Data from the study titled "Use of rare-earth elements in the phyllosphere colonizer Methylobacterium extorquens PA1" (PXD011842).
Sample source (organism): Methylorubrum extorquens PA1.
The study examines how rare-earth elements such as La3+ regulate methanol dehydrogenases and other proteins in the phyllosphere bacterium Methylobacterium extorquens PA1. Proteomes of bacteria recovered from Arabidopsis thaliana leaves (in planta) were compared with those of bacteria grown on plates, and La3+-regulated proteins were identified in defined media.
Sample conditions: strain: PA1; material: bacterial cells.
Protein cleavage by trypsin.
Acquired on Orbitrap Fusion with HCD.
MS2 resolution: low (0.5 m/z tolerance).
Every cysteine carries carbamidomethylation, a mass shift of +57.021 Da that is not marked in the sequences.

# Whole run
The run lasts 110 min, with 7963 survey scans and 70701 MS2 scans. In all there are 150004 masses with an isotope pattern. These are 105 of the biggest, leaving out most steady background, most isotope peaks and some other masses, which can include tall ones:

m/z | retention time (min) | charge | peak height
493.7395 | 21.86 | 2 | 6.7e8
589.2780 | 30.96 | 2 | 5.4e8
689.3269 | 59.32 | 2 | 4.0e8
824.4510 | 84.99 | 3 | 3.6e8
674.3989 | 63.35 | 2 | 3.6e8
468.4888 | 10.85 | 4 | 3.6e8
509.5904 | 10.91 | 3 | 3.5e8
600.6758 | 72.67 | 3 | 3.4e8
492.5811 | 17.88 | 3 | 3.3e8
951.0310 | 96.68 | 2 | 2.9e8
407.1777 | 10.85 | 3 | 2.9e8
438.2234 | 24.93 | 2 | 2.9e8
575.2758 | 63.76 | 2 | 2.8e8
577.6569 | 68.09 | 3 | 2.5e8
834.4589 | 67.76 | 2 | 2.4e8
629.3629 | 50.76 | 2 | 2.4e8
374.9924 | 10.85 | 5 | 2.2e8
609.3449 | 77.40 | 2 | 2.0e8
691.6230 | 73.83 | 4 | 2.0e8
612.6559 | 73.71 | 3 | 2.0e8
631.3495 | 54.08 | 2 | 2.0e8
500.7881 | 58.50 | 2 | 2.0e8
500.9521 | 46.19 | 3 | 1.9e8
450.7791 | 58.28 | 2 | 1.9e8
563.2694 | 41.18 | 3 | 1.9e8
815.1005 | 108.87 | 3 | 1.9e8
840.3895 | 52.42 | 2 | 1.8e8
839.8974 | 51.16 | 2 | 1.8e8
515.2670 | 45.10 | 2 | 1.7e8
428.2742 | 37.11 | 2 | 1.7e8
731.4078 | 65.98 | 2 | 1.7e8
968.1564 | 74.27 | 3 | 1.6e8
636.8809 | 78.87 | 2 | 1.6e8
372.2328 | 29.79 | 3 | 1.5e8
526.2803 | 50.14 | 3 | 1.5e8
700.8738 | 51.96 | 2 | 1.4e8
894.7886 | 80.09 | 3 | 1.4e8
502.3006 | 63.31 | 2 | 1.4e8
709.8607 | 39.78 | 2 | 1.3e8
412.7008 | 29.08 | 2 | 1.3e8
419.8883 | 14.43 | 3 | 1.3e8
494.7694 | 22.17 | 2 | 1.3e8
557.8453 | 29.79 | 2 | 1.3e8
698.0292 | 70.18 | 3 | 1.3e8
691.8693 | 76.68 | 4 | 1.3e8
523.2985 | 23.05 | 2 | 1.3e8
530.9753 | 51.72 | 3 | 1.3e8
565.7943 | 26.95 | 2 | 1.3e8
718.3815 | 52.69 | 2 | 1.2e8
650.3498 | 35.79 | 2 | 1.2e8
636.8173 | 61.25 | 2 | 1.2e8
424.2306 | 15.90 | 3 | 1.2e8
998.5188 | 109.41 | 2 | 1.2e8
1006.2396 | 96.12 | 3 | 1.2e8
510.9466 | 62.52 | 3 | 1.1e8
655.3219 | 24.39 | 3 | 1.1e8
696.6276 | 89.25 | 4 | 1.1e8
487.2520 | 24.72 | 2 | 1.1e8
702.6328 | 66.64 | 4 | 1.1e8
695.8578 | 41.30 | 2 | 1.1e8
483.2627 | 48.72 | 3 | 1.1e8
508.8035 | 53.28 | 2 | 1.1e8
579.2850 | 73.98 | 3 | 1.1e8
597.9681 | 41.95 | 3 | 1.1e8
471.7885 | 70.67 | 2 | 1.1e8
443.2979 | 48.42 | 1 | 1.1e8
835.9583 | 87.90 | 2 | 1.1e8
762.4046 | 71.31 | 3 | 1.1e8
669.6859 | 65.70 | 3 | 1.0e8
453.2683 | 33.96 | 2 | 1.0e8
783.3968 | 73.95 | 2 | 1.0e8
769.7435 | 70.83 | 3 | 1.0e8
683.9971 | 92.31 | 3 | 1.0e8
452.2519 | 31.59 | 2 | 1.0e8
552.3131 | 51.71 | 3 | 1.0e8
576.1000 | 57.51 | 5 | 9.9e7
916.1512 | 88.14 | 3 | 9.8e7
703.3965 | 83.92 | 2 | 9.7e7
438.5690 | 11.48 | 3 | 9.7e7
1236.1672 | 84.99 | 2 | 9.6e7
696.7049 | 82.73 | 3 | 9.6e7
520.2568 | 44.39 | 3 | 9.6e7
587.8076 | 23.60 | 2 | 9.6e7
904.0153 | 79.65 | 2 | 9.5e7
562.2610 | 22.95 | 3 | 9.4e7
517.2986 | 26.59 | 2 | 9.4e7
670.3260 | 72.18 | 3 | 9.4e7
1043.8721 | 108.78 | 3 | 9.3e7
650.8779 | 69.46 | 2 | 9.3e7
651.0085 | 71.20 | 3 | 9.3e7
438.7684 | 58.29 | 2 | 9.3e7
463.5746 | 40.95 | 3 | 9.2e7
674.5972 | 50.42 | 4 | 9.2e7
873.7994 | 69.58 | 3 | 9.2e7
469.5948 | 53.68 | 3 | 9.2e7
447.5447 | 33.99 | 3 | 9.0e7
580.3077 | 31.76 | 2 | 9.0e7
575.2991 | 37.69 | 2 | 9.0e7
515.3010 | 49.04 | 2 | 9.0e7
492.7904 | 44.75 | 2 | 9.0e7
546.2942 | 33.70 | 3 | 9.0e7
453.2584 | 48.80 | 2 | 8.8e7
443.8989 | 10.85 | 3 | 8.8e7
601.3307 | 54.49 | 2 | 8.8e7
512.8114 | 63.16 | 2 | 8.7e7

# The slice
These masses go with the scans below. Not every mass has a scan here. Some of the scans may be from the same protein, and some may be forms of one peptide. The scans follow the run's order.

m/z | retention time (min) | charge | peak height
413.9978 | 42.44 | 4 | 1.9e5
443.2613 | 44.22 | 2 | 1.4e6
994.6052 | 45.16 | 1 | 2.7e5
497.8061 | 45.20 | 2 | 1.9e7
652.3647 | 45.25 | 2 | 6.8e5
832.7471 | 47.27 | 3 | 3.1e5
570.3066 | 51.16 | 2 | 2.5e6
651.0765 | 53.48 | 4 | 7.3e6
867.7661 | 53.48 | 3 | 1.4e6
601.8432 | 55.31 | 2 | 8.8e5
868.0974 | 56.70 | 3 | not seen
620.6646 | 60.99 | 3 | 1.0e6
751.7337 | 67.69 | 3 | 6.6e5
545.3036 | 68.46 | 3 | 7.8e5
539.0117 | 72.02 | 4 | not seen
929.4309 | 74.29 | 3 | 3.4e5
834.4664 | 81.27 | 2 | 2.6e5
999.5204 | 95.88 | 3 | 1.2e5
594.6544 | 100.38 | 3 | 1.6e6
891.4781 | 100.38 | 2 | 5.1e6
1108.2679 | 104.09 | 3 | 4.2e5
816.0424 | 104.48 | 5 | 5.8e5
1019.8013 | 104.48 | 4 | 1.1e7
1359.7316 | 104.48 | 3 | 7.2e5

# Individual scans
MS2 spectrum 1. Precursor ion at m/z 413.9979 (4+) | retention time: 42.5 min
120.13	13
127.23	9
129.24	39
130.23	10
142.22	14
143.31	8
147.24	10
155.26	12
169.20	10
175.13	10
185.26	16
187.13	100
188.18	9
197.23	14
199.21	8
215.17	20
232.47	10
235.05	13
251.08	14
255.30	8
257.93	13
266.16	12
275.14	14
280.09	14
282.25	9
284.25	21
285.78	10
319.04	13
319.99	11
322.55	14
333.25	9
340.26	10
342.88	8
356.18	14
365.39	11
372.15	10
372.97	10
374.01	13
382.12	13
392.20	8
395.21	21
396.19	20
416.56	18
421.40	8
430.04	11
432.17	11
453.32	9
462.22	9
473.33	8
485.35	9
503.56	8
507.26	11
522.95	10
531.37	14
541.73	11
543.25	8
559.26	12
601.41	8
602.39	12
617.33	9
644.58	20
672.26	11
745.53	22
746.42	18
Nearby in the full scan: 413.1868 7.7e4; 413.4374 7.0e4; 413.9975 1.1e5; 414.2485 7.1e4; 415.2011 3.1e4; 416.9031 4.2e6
Proposed sequence: LKPGAAAGEITLDLRK [very high, 99%]
From: Uncharacterized protein (KEC54_08730, A0AAX3WJ37, Methylorubrum extorquens)
Ion assignments:
129.24: y1-H2O
147.24: y1
416.56: y3
522.95: y9++
531.37: y4
644.58: y5
745.53: y6

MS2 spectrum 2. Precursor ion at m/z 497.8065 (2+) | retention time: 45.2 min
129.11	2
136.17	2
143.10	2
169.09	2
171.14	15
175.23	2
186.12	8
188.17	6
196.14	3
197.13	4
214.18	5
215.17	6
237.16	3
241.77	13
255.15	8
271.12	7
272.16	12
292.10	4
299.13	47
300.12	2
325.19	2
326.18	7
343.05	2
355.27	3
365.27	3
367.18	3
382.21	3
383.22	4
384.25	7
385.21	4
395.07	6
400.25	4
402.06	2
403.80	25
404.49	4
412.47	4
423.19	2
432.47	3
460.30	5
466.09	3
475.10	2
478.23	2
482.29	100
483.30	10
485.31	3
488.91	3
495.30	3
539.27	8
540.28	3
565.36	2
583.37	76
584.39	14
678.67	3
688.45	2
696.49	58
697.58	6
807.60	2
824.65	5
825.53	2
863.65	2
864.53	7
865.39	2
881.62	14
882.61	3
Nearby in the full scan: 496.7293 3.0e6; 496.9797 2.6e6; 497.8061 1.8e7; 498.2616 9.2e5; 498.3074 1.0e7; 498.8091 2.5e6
Proposed sequence: LGQITPLPR [very high, 99%]
From: Regulatory protein PhyR (phyR, A0A1S1P885, Methylorubrum extorquens)
Ion assignments:
143.10: a2
171.14: b2
175.23: y1
241.77: y4++
255.15: y2-NH3
271.12: a3
272.16: y2
299.13: b3
384.25: a4
403.80: y7-H2O++
482.29: y4
483.30: y4 M+1
485.31: a5
495.30: b5-H2O
565.36: y5-H2O
583.37: y5
584.39: y5 M+1
696.49: y6
697.58: y6 M+1
824.65: y7
825.53: y7 M+1
864.53: y8-NH3
865.39: y8-NH3 M+1
881.62: y8
882.61: y8 M+1

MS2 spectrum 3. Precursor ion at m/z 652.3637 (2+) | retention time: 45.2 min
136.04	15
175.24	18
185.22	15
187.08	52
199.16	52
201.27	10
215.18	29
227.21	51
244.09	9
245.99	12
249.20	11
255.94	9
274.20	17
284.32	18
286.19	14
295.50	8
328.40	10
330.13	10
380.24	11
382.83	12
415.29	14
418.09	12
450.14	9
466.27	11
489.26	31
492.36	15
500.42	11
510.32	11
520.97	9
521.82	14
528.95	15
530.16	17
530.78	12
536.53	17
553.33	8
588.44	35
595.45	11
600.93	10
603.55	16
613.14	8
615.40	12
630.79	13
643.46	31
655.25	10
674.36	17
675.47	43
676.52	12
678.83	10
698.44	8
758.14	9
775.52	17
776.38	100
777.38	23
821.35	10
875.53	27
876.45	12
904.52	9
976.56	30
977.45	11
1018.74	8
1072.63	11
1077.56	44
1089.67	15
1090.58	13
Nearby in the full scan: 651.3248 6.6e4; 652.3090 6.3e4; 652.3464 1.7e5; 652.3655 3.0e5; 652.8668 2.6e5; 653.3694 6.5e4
Proposed sequence: LLTTVTSVANER [very high, 99%]
From: histidine kinase (KEC54_07005, A0AAX3WM78, Methylorubrum extorquens)
Ion assignments:
175.24: y1
199.16: a2
227.21: b2
286.19: y2-H2O
328.40: b3
489.26: y4
500.42: a5
510.32: b5-H2O
588.44: y5
643.46: p-H2O++
675.47: y6
676.52: y6 M+1
698.44: b7-H2O
776.38: y7
777.38: y7 M+1
875.53: y8
876.45: y8 M+1
976.56: y9
977.45: y9 M+1
1077.56: y10

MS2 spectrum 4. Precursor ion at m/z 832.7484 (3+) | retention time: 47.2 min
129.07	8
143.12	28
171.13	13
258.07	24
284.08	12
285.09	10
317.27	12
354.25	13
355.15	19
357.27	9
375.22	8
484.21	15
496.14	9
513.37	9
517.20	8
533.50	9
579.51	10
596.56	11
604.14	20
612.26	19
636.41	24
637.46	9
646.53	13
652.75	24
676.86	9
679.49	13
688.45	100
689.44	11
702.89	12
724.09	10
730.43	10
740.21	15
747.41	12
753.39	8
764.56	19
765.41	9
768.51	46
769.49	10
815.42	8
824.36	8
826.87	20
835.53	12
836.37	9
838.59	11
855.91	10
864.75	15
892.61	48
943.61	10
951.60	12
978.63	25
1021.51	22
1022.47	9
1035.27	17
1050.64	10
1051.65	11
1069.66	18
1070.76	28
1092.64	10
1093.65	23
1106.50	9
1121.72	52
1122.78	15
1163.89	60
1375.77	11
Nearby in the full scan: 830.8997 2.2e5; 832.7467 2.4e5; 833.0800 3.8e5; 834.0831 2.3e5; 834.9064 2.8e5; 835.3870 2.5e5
Proposed sequence: AVGEALARPGGAAPGEAEGAQGFDAAR [very high, 99%]
From: Uncharacterized protein (KEC54_08730, A0AAX3WJ37, Methylorubrum extorquens)
Ion assignments:
143.12: a2
171.13: b2
317.27: y3
357.27: b4
513.37: a6
579.51: y5
612.26: b7
636.41: y6
637.46: y6 M+1
688.45: y14++
702.89: b16++
724.09: y15++
747.41: y7-NH3
764.56: y7
765.41: y7 M+1
768.51: b8
769.49: b8 M+1
826.87: p-H2O+++
835.53: y8
892.61: y9
978.63: y21++
1021.51: y10
1022.47: y10 M+1
1035.27: y22++
1050.64: b12
1070.76: y23++
1092.64: y11
1121.72: b13
1122.78: b13 M+1
1163.89: y25++
1375.77: y14

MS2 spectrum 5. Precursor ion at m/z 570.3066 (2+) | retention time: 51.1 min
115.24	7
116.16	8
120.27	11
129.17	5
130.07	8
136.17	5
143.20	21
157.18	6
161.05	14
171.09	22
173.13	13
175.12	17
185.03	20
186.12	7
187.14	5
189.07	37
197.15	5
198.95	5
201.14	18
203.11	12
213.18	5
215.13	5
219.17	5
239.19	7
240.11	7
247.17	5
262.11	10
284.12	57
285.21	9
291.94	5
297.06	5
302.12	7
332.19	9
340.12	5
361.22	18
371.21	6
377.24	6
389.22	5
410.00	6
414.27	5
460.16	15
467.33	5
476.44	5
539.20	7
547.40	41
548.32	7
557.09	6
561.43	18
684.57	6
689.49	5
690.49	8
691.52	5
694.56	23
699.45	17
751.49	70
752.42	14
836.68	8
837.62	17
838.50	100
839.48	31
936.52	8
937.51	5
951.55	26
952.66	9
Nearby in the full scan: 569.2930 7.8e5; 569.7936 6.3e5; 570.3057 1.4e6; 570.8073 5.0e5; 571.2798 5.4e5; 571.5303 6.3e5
Proposed sequence: STLSGFSVVSR [very high, 99%]
From: SapC family protein (KEC54_13510, A0AAX3WLK2, Methylorubrum extorquens)
Ion assignments:
157.18: y1-H2O
161.05: a2
171.09: b2-H2O
175.12: y1
189.07: b2
262.11: y2
284.12: b3-H2O
302.12: b3
361.22: y3
371.21: b4-H2O
389.22: b4
460.16: y4
476.44: y9++
547.40: y5
548.32: y5 M+1
561.43: p-H2O++
751.49: y7
752.42: y7 M+1
838.50: y8
839.48: y8 M+1
951.55: y9
952.66: y9 M+1

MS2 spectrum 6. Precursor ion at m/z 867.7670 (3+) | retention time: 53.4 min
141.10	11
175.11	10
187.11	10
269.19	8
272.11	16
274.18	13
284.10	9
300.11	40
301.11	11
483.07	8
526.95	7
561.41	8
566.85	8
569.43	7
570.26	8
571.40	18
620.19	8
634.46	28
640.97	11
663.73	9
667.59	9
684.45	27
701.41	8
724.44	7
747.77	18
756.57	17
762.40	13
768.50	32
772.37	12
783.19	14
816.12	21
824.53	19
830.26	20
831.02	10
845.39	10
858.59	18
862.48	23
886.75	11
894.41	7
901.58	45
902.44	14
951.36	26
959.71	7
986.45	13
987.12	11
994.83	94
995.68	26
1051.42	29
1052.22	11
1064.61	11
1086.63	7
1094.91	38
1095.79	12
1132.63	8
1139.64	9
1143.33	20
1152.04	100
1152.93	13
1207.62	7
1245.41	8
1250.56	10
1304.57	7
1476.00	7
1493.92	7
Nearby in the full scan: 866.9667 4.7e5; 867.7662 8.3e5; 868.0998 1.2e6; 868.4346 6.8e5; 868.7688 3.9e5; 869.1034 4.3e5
Proposed sequence: IWNSLSVNGHSDQVQHDLPAEVR [very high, 99%]
From: Regulatory protein PhyR (phyR, A0A1S1P885, Methylorubrum extorquens)
Ion assignments:
175.11: y1
272.11: a2
274.18: y2
300.11: b2
571.40: y5
663.73: y18+++
684.45: y6
701.41: b6
747.77: y13++
768.50: y21+++
772.37: a7
816.12: y14++
830.26: y22+++
901.58: y16++
951.36: y17++
959.71: b17++
994.83: y18++
1051.42: y19++
1064.61: y9
1094.91: y20++
1152.04: y21++
1493.92: y13

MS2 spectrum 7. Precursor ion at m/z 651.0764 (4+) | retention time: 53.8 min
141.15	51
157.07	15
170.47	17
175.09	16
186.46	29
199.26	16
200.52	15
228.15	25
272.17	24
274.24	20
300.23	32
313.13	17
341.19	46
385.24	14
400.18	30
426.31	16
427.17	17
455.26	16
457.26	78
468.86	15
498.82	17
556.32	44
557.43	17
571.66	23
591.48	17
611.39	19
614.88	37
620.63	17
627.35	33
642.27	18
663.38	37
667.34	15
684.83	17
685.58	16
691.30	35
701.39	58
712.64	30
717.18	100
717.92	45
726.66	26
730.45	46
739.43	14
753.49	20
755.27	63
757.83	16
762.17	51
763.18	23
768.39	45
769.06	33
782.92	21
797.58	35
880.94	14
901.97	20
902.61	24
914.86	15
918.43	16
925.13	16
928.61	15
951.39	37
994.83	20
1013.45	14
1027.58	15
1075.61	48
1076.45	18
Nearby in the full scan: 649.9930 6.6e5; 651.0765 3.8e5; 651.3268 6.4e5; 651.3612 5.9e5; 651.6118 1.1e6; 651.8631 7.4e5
Same neutral mass as scan 6, in a different charge state and at about the same time. Recurring here: scan 6's b2, b6, y1, y2, y17++, y18++, y18+++ and y21+++.
Proposed sequence: IWNSLSVNGHSDQVQHDLPAEVR [very high, 99%]
From: Regulatory protein PhyR (phyR, A0A1S1P885, Methylorubrum extorquens)
Ion assignments:
157.07: y1-H2O
175.09: y1
272.17: a2
274.24: y2
300.23: b2
385.24: y3-H2O
400.18: y7++
468.86: y8++
498.82: y13+++
663.38: y18+++
667.34: y6-NH3
701.39: b6
730.45: y20+++
768.39: y21+++
918.43: y8-H2O
951.39: y17++
994.83: y18++

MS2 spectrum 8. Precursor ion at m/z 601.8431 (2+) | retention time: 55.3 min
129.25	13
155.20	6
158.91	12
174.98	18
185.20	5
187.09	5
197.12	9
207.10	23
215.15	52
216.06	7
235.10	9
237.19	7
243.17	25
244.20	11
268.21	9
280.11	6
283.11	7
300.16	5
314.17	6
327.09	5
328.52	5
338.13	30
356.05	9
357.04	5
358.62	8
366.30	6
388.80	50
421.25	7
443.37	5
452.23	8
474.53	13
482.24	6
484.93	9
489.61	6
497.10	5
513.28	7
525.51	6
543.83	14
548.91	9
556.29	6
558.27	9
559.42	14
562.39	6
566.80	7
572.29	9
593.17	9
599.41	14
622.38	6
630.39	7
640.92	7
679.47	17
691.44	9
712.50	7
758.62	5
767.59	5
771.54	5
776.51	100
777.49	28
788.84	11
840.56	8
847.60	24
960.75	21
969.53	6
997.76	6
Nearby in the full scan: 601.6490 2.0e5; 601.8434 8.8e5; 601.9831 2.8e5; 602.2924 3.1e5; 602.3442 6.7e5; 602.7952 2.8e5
Proposed sequence: EILAPGGAYLAK [high, 90%]
From: Ribosomal RNA large subunit methyltransferase E (rlmE, A0A1S1P0R3, Methylorubrum extorquens)
Ion assignments:
129.25: y1-H2O
215.15: a2
243.17: b2
338.13: b3-H2O
356.05: b3
388.80: y8++
593.17: p-H2O++
622.38: y6
679.47: y7
691.44: b8-H2O
776.51: y8
777.49: y8 M+1
847.60: y9
960.75: y10

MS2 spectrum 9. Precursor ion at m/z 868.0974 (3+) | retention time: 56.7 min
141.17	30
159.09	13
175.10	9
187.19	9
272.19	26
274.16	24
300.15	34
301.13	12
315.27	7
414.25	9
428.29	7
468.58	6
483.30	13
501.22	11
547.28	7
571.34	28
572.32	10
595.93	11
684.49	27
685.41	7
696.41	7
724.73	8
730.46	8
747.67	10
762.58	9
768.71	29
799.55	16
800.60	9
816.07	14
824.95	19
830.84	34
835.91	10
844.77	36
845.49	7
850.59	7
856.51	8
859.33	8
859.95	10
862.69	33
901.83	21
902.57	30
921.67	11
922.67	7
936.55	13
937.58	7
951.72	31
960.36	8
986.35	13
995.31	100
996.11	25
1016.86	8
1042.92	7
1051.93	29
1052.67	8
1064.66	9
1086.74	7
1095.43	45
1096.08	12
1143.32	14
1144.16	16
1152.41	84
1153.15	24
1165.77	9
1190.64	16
Against scan 6, the neutral mass is about 0.99 Da heavier. Recurring here: that scan's y6, y9, y13++, y14++, y17++, y18++, y21++ and y21+++.
Proposed sequence: IWNSLSVN[Deamidated]GHSDQVQHDLPAEVR [high, 90%] / IWNSLSVNGHSDQ[Deamidated]VQHDLPAEVR [very low, 5%]
The fragments leave the site open.
From: Regulatory protein PhyR (phyR, A0A1S1P885, Methylorubrum extorquens)
Ion assignments, assuming the first:
159.09: immonium W
175.10: y1
272.19: a2
274.16: y2
300.15: b2
414.25: b3
483.30: b4-H2O
501.22: b4
571.34: y5
572.32: y5 M+1
684.49: y6
685.41: y6 M+1
730.46: y20+++
747.67: y13++
768.71: y21+++
799.55: y7
800.60: y7 M+1
816.07: y14++
830.84: y22+++
844.77: y15++
902.57: b16++
936.55: y8
937.58: y8 M+1
951.72: y17++
960.36: b17++
995.31: y18++
1016.86: b18++
1051.93: y19++
1064.66: y9
1095.43: y20++
1152.41: y21++

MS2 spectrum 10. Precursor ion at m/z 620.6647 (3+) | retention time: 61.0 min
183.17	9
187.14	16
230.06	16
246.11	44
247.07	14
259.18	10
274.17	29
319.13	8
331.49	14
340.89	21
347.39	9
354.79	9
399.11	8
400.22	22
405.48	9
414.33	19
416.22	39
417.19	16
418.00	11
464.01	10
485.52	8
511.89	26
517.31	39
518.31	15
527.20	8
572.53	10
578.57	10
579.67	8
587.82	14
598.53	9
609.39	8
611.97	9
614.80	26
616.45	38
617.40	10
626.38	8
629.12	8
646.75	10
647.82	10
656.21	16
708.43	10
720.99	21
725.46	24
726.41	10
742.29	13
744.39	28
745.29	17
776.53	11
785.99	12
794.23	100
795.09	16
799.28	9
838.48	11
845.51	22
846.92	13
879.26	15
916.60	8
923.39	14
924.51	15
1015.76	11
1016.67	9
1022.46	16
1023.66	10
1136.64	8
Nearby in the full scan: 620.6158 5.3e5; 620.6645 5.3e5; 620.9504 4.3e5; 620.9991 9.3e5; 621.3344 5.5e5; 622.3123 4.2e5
Proposed sequence: SWFERPLVTGAVTPSGR [very high, 99%]
From: Phospholipid N-methyltransferase (pmtA, A0A2N9AQ23, Methylorubrum extorquens)
Ion assignments:
246.11: a2
259.18: y5++
274.17: b2
319.13: y3
416.22: y4
517.31: y5
518.31: y5 M+1
616.45: y6
617.40: y6 M+1
656.21: y13++
744.39: y8
745.29: y8 M+1
794.23: y15++
845.51: y9
916.60: b7

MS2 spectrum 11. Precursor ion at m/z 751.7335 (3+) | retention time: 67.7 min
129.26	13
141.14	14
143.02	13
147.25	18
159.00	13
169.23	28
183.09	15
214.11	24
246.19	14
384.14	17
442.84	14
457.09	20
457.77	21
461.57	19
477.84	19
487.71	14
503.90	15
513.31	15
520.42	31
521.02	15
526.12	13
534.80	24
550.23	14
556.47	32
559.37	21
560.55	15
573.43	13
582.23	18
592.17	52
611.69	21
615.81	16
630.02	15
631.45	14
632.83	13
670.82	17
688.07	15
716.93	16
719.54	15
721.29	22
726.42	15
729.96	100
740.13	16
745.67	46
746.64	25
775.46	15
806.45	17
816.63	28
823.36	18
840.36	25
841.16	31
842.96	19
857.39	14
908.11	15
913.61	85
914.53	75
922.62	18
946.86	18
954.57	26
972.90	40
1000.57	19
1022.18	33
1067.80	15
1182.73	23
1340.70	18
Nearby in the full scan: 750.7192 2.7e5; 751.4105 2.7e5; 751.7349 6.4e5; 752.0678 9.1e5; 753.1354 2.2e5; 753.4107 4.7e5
Proposed sequence: AAALLRENDLDASPASVIEAAR [very high, 99%]
From: Uncharacterized protein (KEC54_08730, A0AAX3WJ37, Methylorubrum extorquens)
Ion assignments:
143.02: b2
214.11: b3
246.19: y2
477.84: b9++
559.37: y5
592.17: b11++
670.82: b13++
719.54: b14++
816.63: y8
913.61: y9
954.57: b9
1000.57: y10
1067.80: b10
1182.73: b11
1340.70: b13

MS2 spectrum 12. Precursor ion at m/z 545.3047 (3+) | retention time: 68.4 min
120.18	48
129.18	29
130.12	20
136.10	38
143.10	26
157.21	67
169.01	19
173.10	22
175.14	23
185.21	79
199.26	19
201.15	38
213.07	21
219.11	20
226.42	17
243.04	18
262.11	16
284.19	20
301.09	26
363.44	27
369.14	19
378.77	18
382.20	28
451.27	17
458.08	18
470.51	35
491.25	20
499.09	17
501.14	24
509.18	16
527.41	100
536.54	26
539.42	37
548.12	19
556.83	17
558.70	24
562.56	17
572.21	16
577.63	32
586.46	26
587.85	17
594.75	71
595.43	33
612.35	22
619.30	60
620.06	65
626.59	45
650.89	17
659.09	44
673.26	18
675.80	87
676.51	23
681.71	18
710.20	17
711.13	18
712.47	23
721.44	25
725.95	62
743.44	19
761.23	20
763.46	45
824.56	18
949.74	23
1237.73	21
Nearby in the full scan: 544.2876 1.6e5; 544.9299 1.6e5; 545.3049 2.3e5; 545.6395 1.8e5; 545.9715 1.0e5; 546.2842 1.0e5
Proposed sequence: IAVICGAWHVPALAR [very high, 99%]
From: Uncharacterized protein (KEC54_08730, A0AAX3WJ37, Methylorubrum extorquens)
Ion assignments:
157.21: a2 or y1-H2O
175.14: y1
185.21: b2
284.19: b3
382.20: y7++
451.27: y12+++
527.41: y5
619.30: y11++
626.59: y6
675.80: y12++
721.44: b14-H2O++
761.23: y14++
763.46: y7
949.74: y8
1237.73: y11

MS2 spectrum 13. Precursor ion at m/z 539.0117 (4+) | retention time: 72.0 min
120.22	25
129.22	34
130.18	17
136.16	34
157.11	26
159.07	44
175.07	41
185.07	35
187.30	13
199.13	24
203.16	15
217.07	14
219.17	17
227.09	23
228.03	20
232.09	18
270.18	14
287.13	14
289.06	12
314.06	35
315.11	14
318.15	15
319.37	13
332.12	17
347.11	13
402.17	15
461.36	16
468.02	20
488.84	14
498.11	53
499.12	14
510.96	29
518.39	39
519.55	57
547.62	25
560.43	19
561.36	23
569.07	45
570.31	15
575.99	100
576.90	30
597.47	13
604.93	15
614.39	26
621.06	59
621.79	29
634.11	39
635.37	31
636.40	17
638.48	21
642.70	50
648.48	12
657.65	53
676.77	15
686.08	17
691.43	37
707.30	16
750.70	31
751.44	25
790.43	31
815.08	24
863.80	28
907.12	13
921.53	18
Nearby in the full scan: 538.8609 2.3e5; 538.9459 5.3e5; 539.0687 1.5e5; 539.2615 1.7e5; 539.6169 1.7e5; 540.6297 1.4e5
Proposed sequence: AGVLSPEWYDTLWHHEGR [very high, 99%]
From: Uncharacterized protein (KEC54_08730, A0AAX3WJ37, Methylorubrum extorquens)
Ion assignments:
129.22: b2
136.16: immonium Y
157.11: y1-H2O
159.07: immonium W
175.07: y1
232.09: y2
468.02: y7++
498.11: y4
499.12: y4 M+1
518.39: y8++
575.99: y9++
635.37: y5
636.40: y5 M+1
642.70: y15+++
657.65: y10++
750.70: y11++
815.08: y12++
863.80: y13++
907.12: y14++

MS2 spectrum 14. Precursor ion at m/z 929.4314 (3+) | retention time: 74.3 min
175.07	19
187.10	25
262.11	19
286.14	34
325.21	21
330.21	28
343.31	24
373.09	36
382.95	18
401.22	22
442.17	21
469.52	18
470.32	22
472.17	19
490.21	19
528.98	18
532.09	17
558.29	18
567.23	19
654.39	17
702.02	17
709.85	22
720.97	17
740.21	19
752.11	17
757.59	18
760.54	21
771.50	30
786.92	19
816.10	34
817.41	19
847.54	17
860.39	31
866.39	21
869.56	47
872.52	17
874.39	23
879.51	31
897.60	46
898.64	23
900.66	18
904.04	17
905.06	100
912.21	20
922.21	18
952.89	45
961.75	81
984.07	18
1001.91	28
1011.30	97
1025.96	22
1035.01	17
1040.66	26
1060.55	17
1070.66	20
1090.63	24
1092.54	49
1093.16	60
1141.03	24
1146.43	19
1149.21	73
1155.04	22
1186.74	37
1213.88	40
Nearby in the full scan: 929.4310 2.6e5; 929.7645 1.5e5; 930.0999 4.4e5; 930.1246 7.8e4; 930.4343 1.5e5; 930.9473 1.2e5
Proposed sequence: ADSSELYVLATGFRGEAGAKDAADEQD [high, 90%]
From: Ribosomal RNA large subunit methyltransferase E (rlmE, A0A1S1P0R3, Methylorubrum extorquens)
Ion assignments:
187.10: b2
262.11: y2
472.17: b5-H2O
490.21: b5
869.56: y17++
874.39: y8-NH3
904.04: b18-H2O++
905.06: y18++
961.75: y19++
1011.30: y20++
1090.63: y11
1092.54: y21++
1141.03: b23++
1149.21: y22++
1213.88: y23++

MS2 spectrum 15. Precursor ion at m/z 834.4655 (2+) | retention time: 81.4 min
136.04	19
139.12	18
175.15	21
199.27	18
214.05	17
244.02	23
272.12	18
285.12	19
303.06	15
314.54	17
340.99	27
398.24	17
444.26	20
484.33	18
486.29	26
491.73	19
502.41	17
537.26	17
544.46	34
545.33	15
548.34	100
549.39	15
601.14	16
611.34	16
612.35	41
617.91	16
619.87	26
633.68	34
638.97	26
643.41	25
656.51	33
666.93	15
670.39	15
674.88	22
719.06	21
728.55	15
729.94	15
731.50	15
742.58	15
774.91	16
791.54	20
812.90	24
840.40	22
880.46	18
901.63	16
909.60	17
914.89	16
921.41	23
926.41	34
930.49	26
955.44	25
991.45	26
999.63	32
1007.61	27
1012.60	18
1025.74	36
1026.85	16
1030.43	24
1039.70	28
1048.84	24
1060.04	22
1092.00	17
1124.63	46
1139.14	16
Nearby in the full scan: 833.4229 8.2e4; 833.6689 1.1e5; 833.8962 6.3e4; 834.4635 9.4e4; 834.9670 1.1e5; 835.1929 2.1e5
Proposed sequence: [Carbamyl]-STAQLVVQHLPYLR [high, 90%]
From: Regulatory protein PhyR (phyR, A0A1S1P885, Methylorubrum extorquens)
Ion assignments:
136.04: immonium Y
175.15: y1
214.05: b2-H2O
285.12: b3-H2O
303.06: b3
544.46: b5
545.33: b5 M+1
548.34: y4
549.39: y4 M+1
643.41: b6
719.06: y12++
742.58: b7
909.60: y7-NH3
926.41: y7
1007.61: b9
1025.74: y8
1026.85: y8 M+1
1124.63: y9

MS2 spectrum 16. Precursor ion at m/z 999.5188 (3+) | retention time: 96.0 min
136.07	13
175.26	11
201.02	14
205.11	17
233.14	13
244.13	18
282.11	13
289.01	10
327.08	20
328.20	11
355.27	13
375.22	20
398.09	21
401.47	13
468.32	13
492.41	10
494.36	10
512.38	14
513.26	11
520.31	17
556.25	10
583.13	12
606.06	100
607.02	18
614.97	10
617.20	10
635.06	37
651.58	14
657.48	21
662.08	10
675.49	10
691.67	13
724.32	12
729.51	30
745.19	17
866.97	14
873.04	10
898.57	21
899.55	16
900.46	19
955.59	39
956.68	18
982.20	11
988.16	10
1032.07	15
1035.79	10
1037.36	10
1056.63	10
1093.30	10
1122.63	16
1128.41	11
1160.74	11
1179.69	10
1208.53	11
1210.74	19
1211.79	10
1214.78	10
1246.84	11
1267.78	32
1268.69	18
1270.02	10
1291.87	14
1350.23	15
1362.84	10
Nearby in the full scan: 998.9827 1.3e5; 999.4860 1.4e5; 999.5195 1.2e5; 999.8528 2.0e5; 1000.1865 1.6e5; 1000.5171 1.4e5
Proposed sequence: TMAAYADPNVSGPVIELGPGTGPVTEALIR [high, 90%]
From: Phospholipid N-methyltransferase (pmtA, A0A2N9AQ23, Methylorubrum extorquens)
Ion assignments:
136.07: immonium Y
175.26: y1
205.11: a2
233.14: b2
375.22: b4
401.47: y3 or y7++
520.31: b5-H2O
606.06: y12++
724.32: b7
898.57: y8
899.55: y8 M+1
955.59: y9
956.68: y9 M+1
982.20: y20++
1056.63: y10
1210.74: y12
1211.79: y12 M+1
1267.78: y13
1268.69: y13 M+1
1362.84: y14-H2O

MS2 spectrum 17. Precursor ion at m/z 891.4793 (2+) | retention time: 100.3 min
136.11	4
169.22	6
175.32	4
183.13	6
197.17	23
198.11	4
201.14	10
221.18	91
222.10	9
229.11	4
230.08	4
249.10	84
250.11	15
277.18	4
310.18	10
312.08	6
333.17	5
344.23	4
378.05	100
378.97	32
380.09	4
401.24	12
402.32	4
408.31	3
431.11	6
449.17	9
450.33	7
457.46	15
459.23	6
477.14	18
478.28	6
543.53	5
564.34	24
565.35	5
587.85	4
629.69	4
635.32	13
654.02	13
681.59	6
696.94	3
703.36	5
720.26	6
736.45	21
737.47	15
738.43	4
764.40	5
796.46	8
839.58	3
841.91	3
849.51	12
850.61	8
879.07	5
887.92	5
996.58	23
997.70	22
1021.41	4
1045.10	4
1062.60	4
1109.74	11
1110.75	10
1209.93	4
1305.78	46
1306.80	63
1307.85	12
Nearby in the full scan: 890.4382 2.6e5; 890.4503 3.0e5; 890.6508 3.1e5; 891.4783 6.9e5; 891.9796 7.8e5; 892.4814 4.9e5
Proposed sequence: TFEVPVIFITAYPER [very high, 99%]
From: Regulatory protein PhyR (phyR, A0A1S1P885, Methylorubrum extorquens)
Ion assignments:
136.11: immonium Y
221.18: a2
249.10: b2
378.05: b3
378.97: b3 M+1
401.24: y3
402.32: y3 M+1
449.17: a4
459.23: b4-H2O
477.14: b4
478.28: b4 M+1
564.34: y4
565.35: y4 M+1
635.32: y5
736.45: y6
849.51: y7
850.61: y7 M+1
996.58: y8
1109.74: y9
1110.75: y9 M+1
1305.78: y11

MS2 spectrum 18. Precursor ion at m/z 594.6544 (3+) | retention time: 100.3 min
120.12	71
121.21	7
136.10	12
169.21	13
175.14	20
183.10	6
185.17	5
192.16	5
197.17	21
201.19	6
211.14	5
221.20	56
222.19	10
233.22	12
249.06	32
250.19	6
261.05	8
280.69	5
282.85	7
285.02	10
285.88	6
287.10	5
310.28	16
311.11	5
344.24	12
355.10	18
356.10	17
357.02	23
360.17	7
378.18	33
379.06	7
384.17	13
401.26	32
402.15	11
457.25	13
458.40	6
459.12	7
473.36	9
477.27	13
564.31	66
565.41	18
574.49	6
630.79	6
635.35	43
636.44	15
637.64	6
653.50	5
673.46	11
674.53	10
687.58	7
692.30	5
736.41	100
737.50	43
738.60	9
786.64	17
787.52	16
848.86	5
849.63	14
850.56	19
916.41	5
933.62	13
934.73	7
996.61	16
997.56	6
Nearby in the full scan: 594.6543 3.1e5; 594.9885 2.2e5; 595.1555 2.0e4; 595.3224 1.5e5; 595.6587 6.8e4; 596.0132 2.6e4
Same neutral mass as scan 17, at another charge and at about the same time. Recurring here: scan 17's b3, b4, y3, y4, y5, y6, y7 and y8.
Proposed sequence: TFEVPVIFITAYPER [very high, 99%]
From: Regulatory protein PhyR (phyR, A0A1S1P885, Methylorubrum extorquens)
Ion assignments:
120.12: immonium F
136.10: immonium Y
175.14: y1
201.19: y3++
221.20: a2
249.06: b2
282.85: y4++
360.17: b3-H2O
378.18: b3
379.06: b3 M+1
401.26: y3
402.15: y3 M+1
477.27: b4
564.31: y4
565.41: y4 M+1
635.35: y5
636.44: y5 M+1
653.50: y11++
673.46: b6
736.41: y6
737.50: y6 M+1
849.63: y7
933.62: b8
934.73: b8 M+1
996.61: y8
997.56: y8 M+1

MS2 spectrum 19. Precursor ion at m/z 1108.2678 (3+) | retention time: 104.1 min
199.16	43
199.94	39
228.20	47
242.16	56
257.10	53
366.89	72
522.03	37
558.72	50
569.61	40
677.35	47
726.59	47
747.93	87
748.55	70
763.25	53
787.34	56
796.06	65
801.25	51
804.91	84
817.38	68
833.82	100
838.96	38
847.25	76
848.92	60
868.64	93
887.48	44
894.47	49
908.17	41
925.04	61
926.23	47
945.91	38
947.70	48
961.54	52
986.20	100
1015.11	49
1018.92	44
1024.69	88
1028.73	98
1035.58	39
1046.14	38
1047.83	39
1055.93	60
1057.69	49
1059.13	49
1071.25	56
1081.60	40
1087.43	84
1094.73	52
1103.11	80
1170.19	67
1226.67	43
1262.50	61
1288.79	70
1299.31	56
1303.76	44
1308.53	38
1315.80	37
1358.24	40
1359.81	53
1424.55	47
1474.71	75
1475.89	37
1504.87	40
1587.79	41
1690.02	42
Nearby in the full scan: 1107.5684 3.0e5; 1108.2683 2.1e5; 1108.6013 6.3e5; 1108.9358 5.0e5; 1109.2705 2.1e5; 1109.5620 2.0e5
Proposed sequence: [Carbamyl]-IASESKRPGLILADIQLADGSSGLDAVNDLLK [very low, 25%] / none of these [moderate, 75%]
From: Regulatory protein PhyR (phyR, A0A1S1P885, Methylorubrum extorquens), if the peptide is right
Ion assignments:
228.20: b2
242.16: y2-H2O
747.93: b14++
868.64: b16++
887.48: y8
908.17: b27+++
925.04: b17++
1057.69: y10
1288.79: y13
1474.71: y15
1504.87: y29++
1587.79: y16

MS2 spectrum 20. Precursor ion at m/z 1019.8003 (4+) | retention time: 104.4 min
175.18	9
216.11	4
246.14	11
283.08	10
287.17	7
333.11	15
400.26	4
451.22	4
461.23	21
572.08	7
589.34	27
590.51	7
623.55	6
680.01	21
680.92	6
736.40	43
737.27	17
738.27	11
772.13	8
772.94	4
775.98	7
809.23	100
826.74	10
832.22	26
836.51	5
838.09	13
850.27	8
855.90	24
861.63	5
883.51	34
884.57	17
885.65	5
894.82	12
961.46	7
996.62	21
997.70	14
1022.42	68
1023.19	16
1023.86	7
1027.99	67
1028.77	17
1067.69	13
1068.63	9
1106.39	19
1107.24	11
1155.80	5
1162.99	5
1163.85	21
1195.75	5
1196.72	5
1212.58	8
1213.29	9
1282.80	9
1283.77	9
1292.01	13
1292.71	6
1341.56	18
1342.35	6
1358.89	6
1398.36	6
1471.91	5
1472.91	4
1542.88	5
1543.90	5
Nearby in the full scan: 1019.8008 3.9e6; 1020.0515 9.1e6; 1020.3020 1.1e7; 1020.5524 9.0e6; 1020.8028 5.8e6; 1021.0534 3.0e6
Proposed sequence: FLTGERPEPAFLIAKPFQPANVSAVISQALFFQQSAR [very high, 99%]
From: Regulatory protein PhyR (phyR, A0A1S1P885, Methylorubrum extorquens)
Ion assignments:
175.18: y1
246.14: y2
333.11: y3
461.23: y4
589.34: y5
590.51: y5 M+1
623.55: b11++
680.01: b12++
736.40: y6
737.27: y6 M+1
772.13: b14++
775.98: b21+++
809.23: b22+++
838.09: b23+++
861.63: b24+++
883.51: y7
894.82: b25+++
961.46: b27+++
996.62: y8
997.70: y8 M+1
1022.42: b18++
1027.99: b29+++
1067.69: y9
1068.63: y9 M+1
1106.39: b20++
1195.75: y10
1196.72: y10 M+1
1212.58: b22++
1282.80: y11 or b24-H2O++
1292.01: b24++
1341.56: b25++
1358.89: b12
1471.91: b13
1472.91: b13 M+1
1542.88: b14
1543.90: b14 M+1

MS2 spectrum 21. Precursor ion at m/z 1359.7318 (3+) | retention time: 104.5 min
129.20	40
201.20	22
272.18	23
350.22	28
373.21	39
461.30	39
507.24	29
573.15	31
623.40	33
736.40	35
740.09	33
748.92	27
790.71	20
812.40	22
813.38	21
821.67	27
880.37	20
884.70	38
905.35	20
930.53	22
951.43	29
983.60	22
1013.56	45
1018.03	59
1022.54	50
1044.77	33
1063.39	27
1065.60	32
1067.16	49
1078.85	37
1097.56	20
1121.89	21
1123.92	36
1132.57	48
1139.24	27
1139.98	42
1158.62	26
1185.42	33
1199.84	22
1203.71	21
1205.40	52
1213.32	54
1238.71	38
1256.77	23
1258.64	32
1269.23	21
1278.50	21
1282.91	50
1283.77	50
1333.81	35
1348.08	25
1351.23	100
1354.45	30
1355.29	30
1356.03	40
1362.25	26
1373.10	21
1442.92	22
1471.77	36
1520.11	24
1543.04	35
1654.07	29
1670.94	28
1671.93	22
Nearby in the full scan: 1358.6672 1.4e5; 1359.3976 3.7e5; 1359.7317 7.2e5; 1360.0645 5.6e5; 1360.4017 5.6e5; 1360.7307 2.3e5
Proposed sequence: FLTGERPEPAFLIAKPFQPANVSAVISQALFFQQSAR via the M+1 peak [moderate, 65%] / FLTGERPEPAFLIAKPFQPAN[Deamidated]VSAVISQALFFQQSAR [very low, 10%] / none of these [very low, 25%]
Deamidation and a 13C precursor both add about 1 Da.
From: Regulatory protein PhyR (phyR, A0A1S1P885, Methylorubrum extorquens), if the peptide is right
Ion assignments, assuming the first:
461.30: y4
623.40: b11++
736.40: y6
884.70: b16++
930.53: b8
1018.03: y19++
1022.54: b18++
1065.60: b30+++
1097.56: b20-H2O++ or b20-NH3++
1203.71: y22++ or b22-H2O++
1282.91: y11 or b24-H2O++
1471.77: b13
1543.04: b14
1654.07: b15-NH3
1670.94: b15 or b31++

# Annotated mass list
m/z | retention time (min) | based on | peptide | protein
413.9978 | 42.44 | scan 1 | LKPGAAAGEITLDLRK | Uncharacterized protein (A0AAX3WJ37)
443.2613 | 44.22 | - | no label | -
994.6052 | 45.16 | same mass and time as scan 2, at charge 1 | LGQITPLPR | phyR
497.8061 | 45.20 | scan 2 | LGQITPLPR | phyR
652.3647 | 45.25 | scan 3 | LLTTVTSVANER | histidine kinase (A0AAX3WM78)
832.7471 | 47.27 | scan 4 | AVGEALARPGGAAPGEAEGAQGFDAAR | Uncharacterized protein (A0AAX3WJ37)
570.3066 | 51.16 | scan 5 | STLSGFSVVSR | SapC family protein (A0AAX3WLK2)
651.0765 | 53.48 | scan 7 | IWNSLSVNGHSDQVQHDLPAEVR | phyR
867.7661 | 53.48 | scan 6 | IWNSLSVNGHSDQVQHDLPAEVR | phyR
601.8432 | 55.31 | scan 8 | EILAPGGAYLAK | rlmE
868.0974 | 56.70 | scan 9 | IWNSLSVN[Deamidated]GHSDQVQHDLPAEVR (site uncertain) | phyR
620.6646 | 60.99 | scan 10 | SWFERPLVTGAVTPSGR | pmtA
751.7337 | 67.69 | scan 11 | AAALLRENDLDASPASVIEAAR | Uncharacterized protein (A0AAX3WJ37)
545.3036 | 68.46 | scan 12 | IAVICGAWHVPALAR | Uncharacterized protein (A0AAX3WJ37)
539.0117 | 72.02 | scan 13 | AGVLSPEWYDTLWHHEGR | Uncharacterized protein (A0AAX3WJ37)
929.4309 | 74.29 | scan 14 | ADSSELYVLATGFRGEAGAKDAADEQD | rlmE
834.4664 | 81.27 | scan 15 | [Carbamyl]-STAQLVVQHLPYLR | phyR
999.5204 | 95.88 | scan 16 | TMAAYADPNVSGPVIELGPGTGPVTEALIR | pmtA
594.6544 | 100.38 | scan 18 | TFEVPVIFITAYPER | phyR
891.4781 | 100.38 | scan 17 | TFEVPVIFITAYPER | phyR
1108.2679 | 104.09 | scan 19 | [Carbamyl]-IASESKRPGLILADIQLADGSSGLDAVNDLLK (only a guess) | phyR, if the peptide is right
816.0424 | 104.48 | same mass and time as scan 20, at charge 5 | FLTGERPEPAFLIAKPFQPANVSAVISQALFFQQSAR | phyR
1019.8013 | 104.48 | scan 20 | FLTGERPEPAFLIAKPFQPANVSAVISQALFFQQSAR | phyR
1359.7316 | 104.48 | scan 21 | FLTGERPEPAFLIAKPFQPANVSAVISQALFFQQSAR via the M+1 peak (uncertain) | phyR, if the peptide is right

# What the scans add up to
- Scans 1, 4, 11, 12 and 13: 5 peptides of Uncharacterized protein (KEC54_08730, A0AAX3WJ37, Methylorubrum extorquens). These scans cover residues 225-239, 281-298, 307-328, 401-416 and 719-745 of its 773 residues.
- Scans 2, 6, 7, 9, 15, 17, 18 and 20: 5 peptides of Regulatory protein PhyR (phyR, A0A1S1P885, Methylorubrum extorquens). These scans cover residues 2-15, 63-94 and 209-260 of its 267 residues. Scans 19 and 21 may belong here too.
- Scans 8 and 14: 2 peptides of Ribosomal RNA large subunit methyltransferase E (rlmE, A0A1S1P0R3, Methylorubrum extorquens). These scans cover residues 171-182 and 213-239 of its 239 residues.
- Scans 10 and 16: 2 peptides of Phospholipid N-methyltransferase (pmtA, A0A2N9AQ23, Methylorubrum extorquens). These scans cover residues 34-50 and 55-84 of its 218 residues.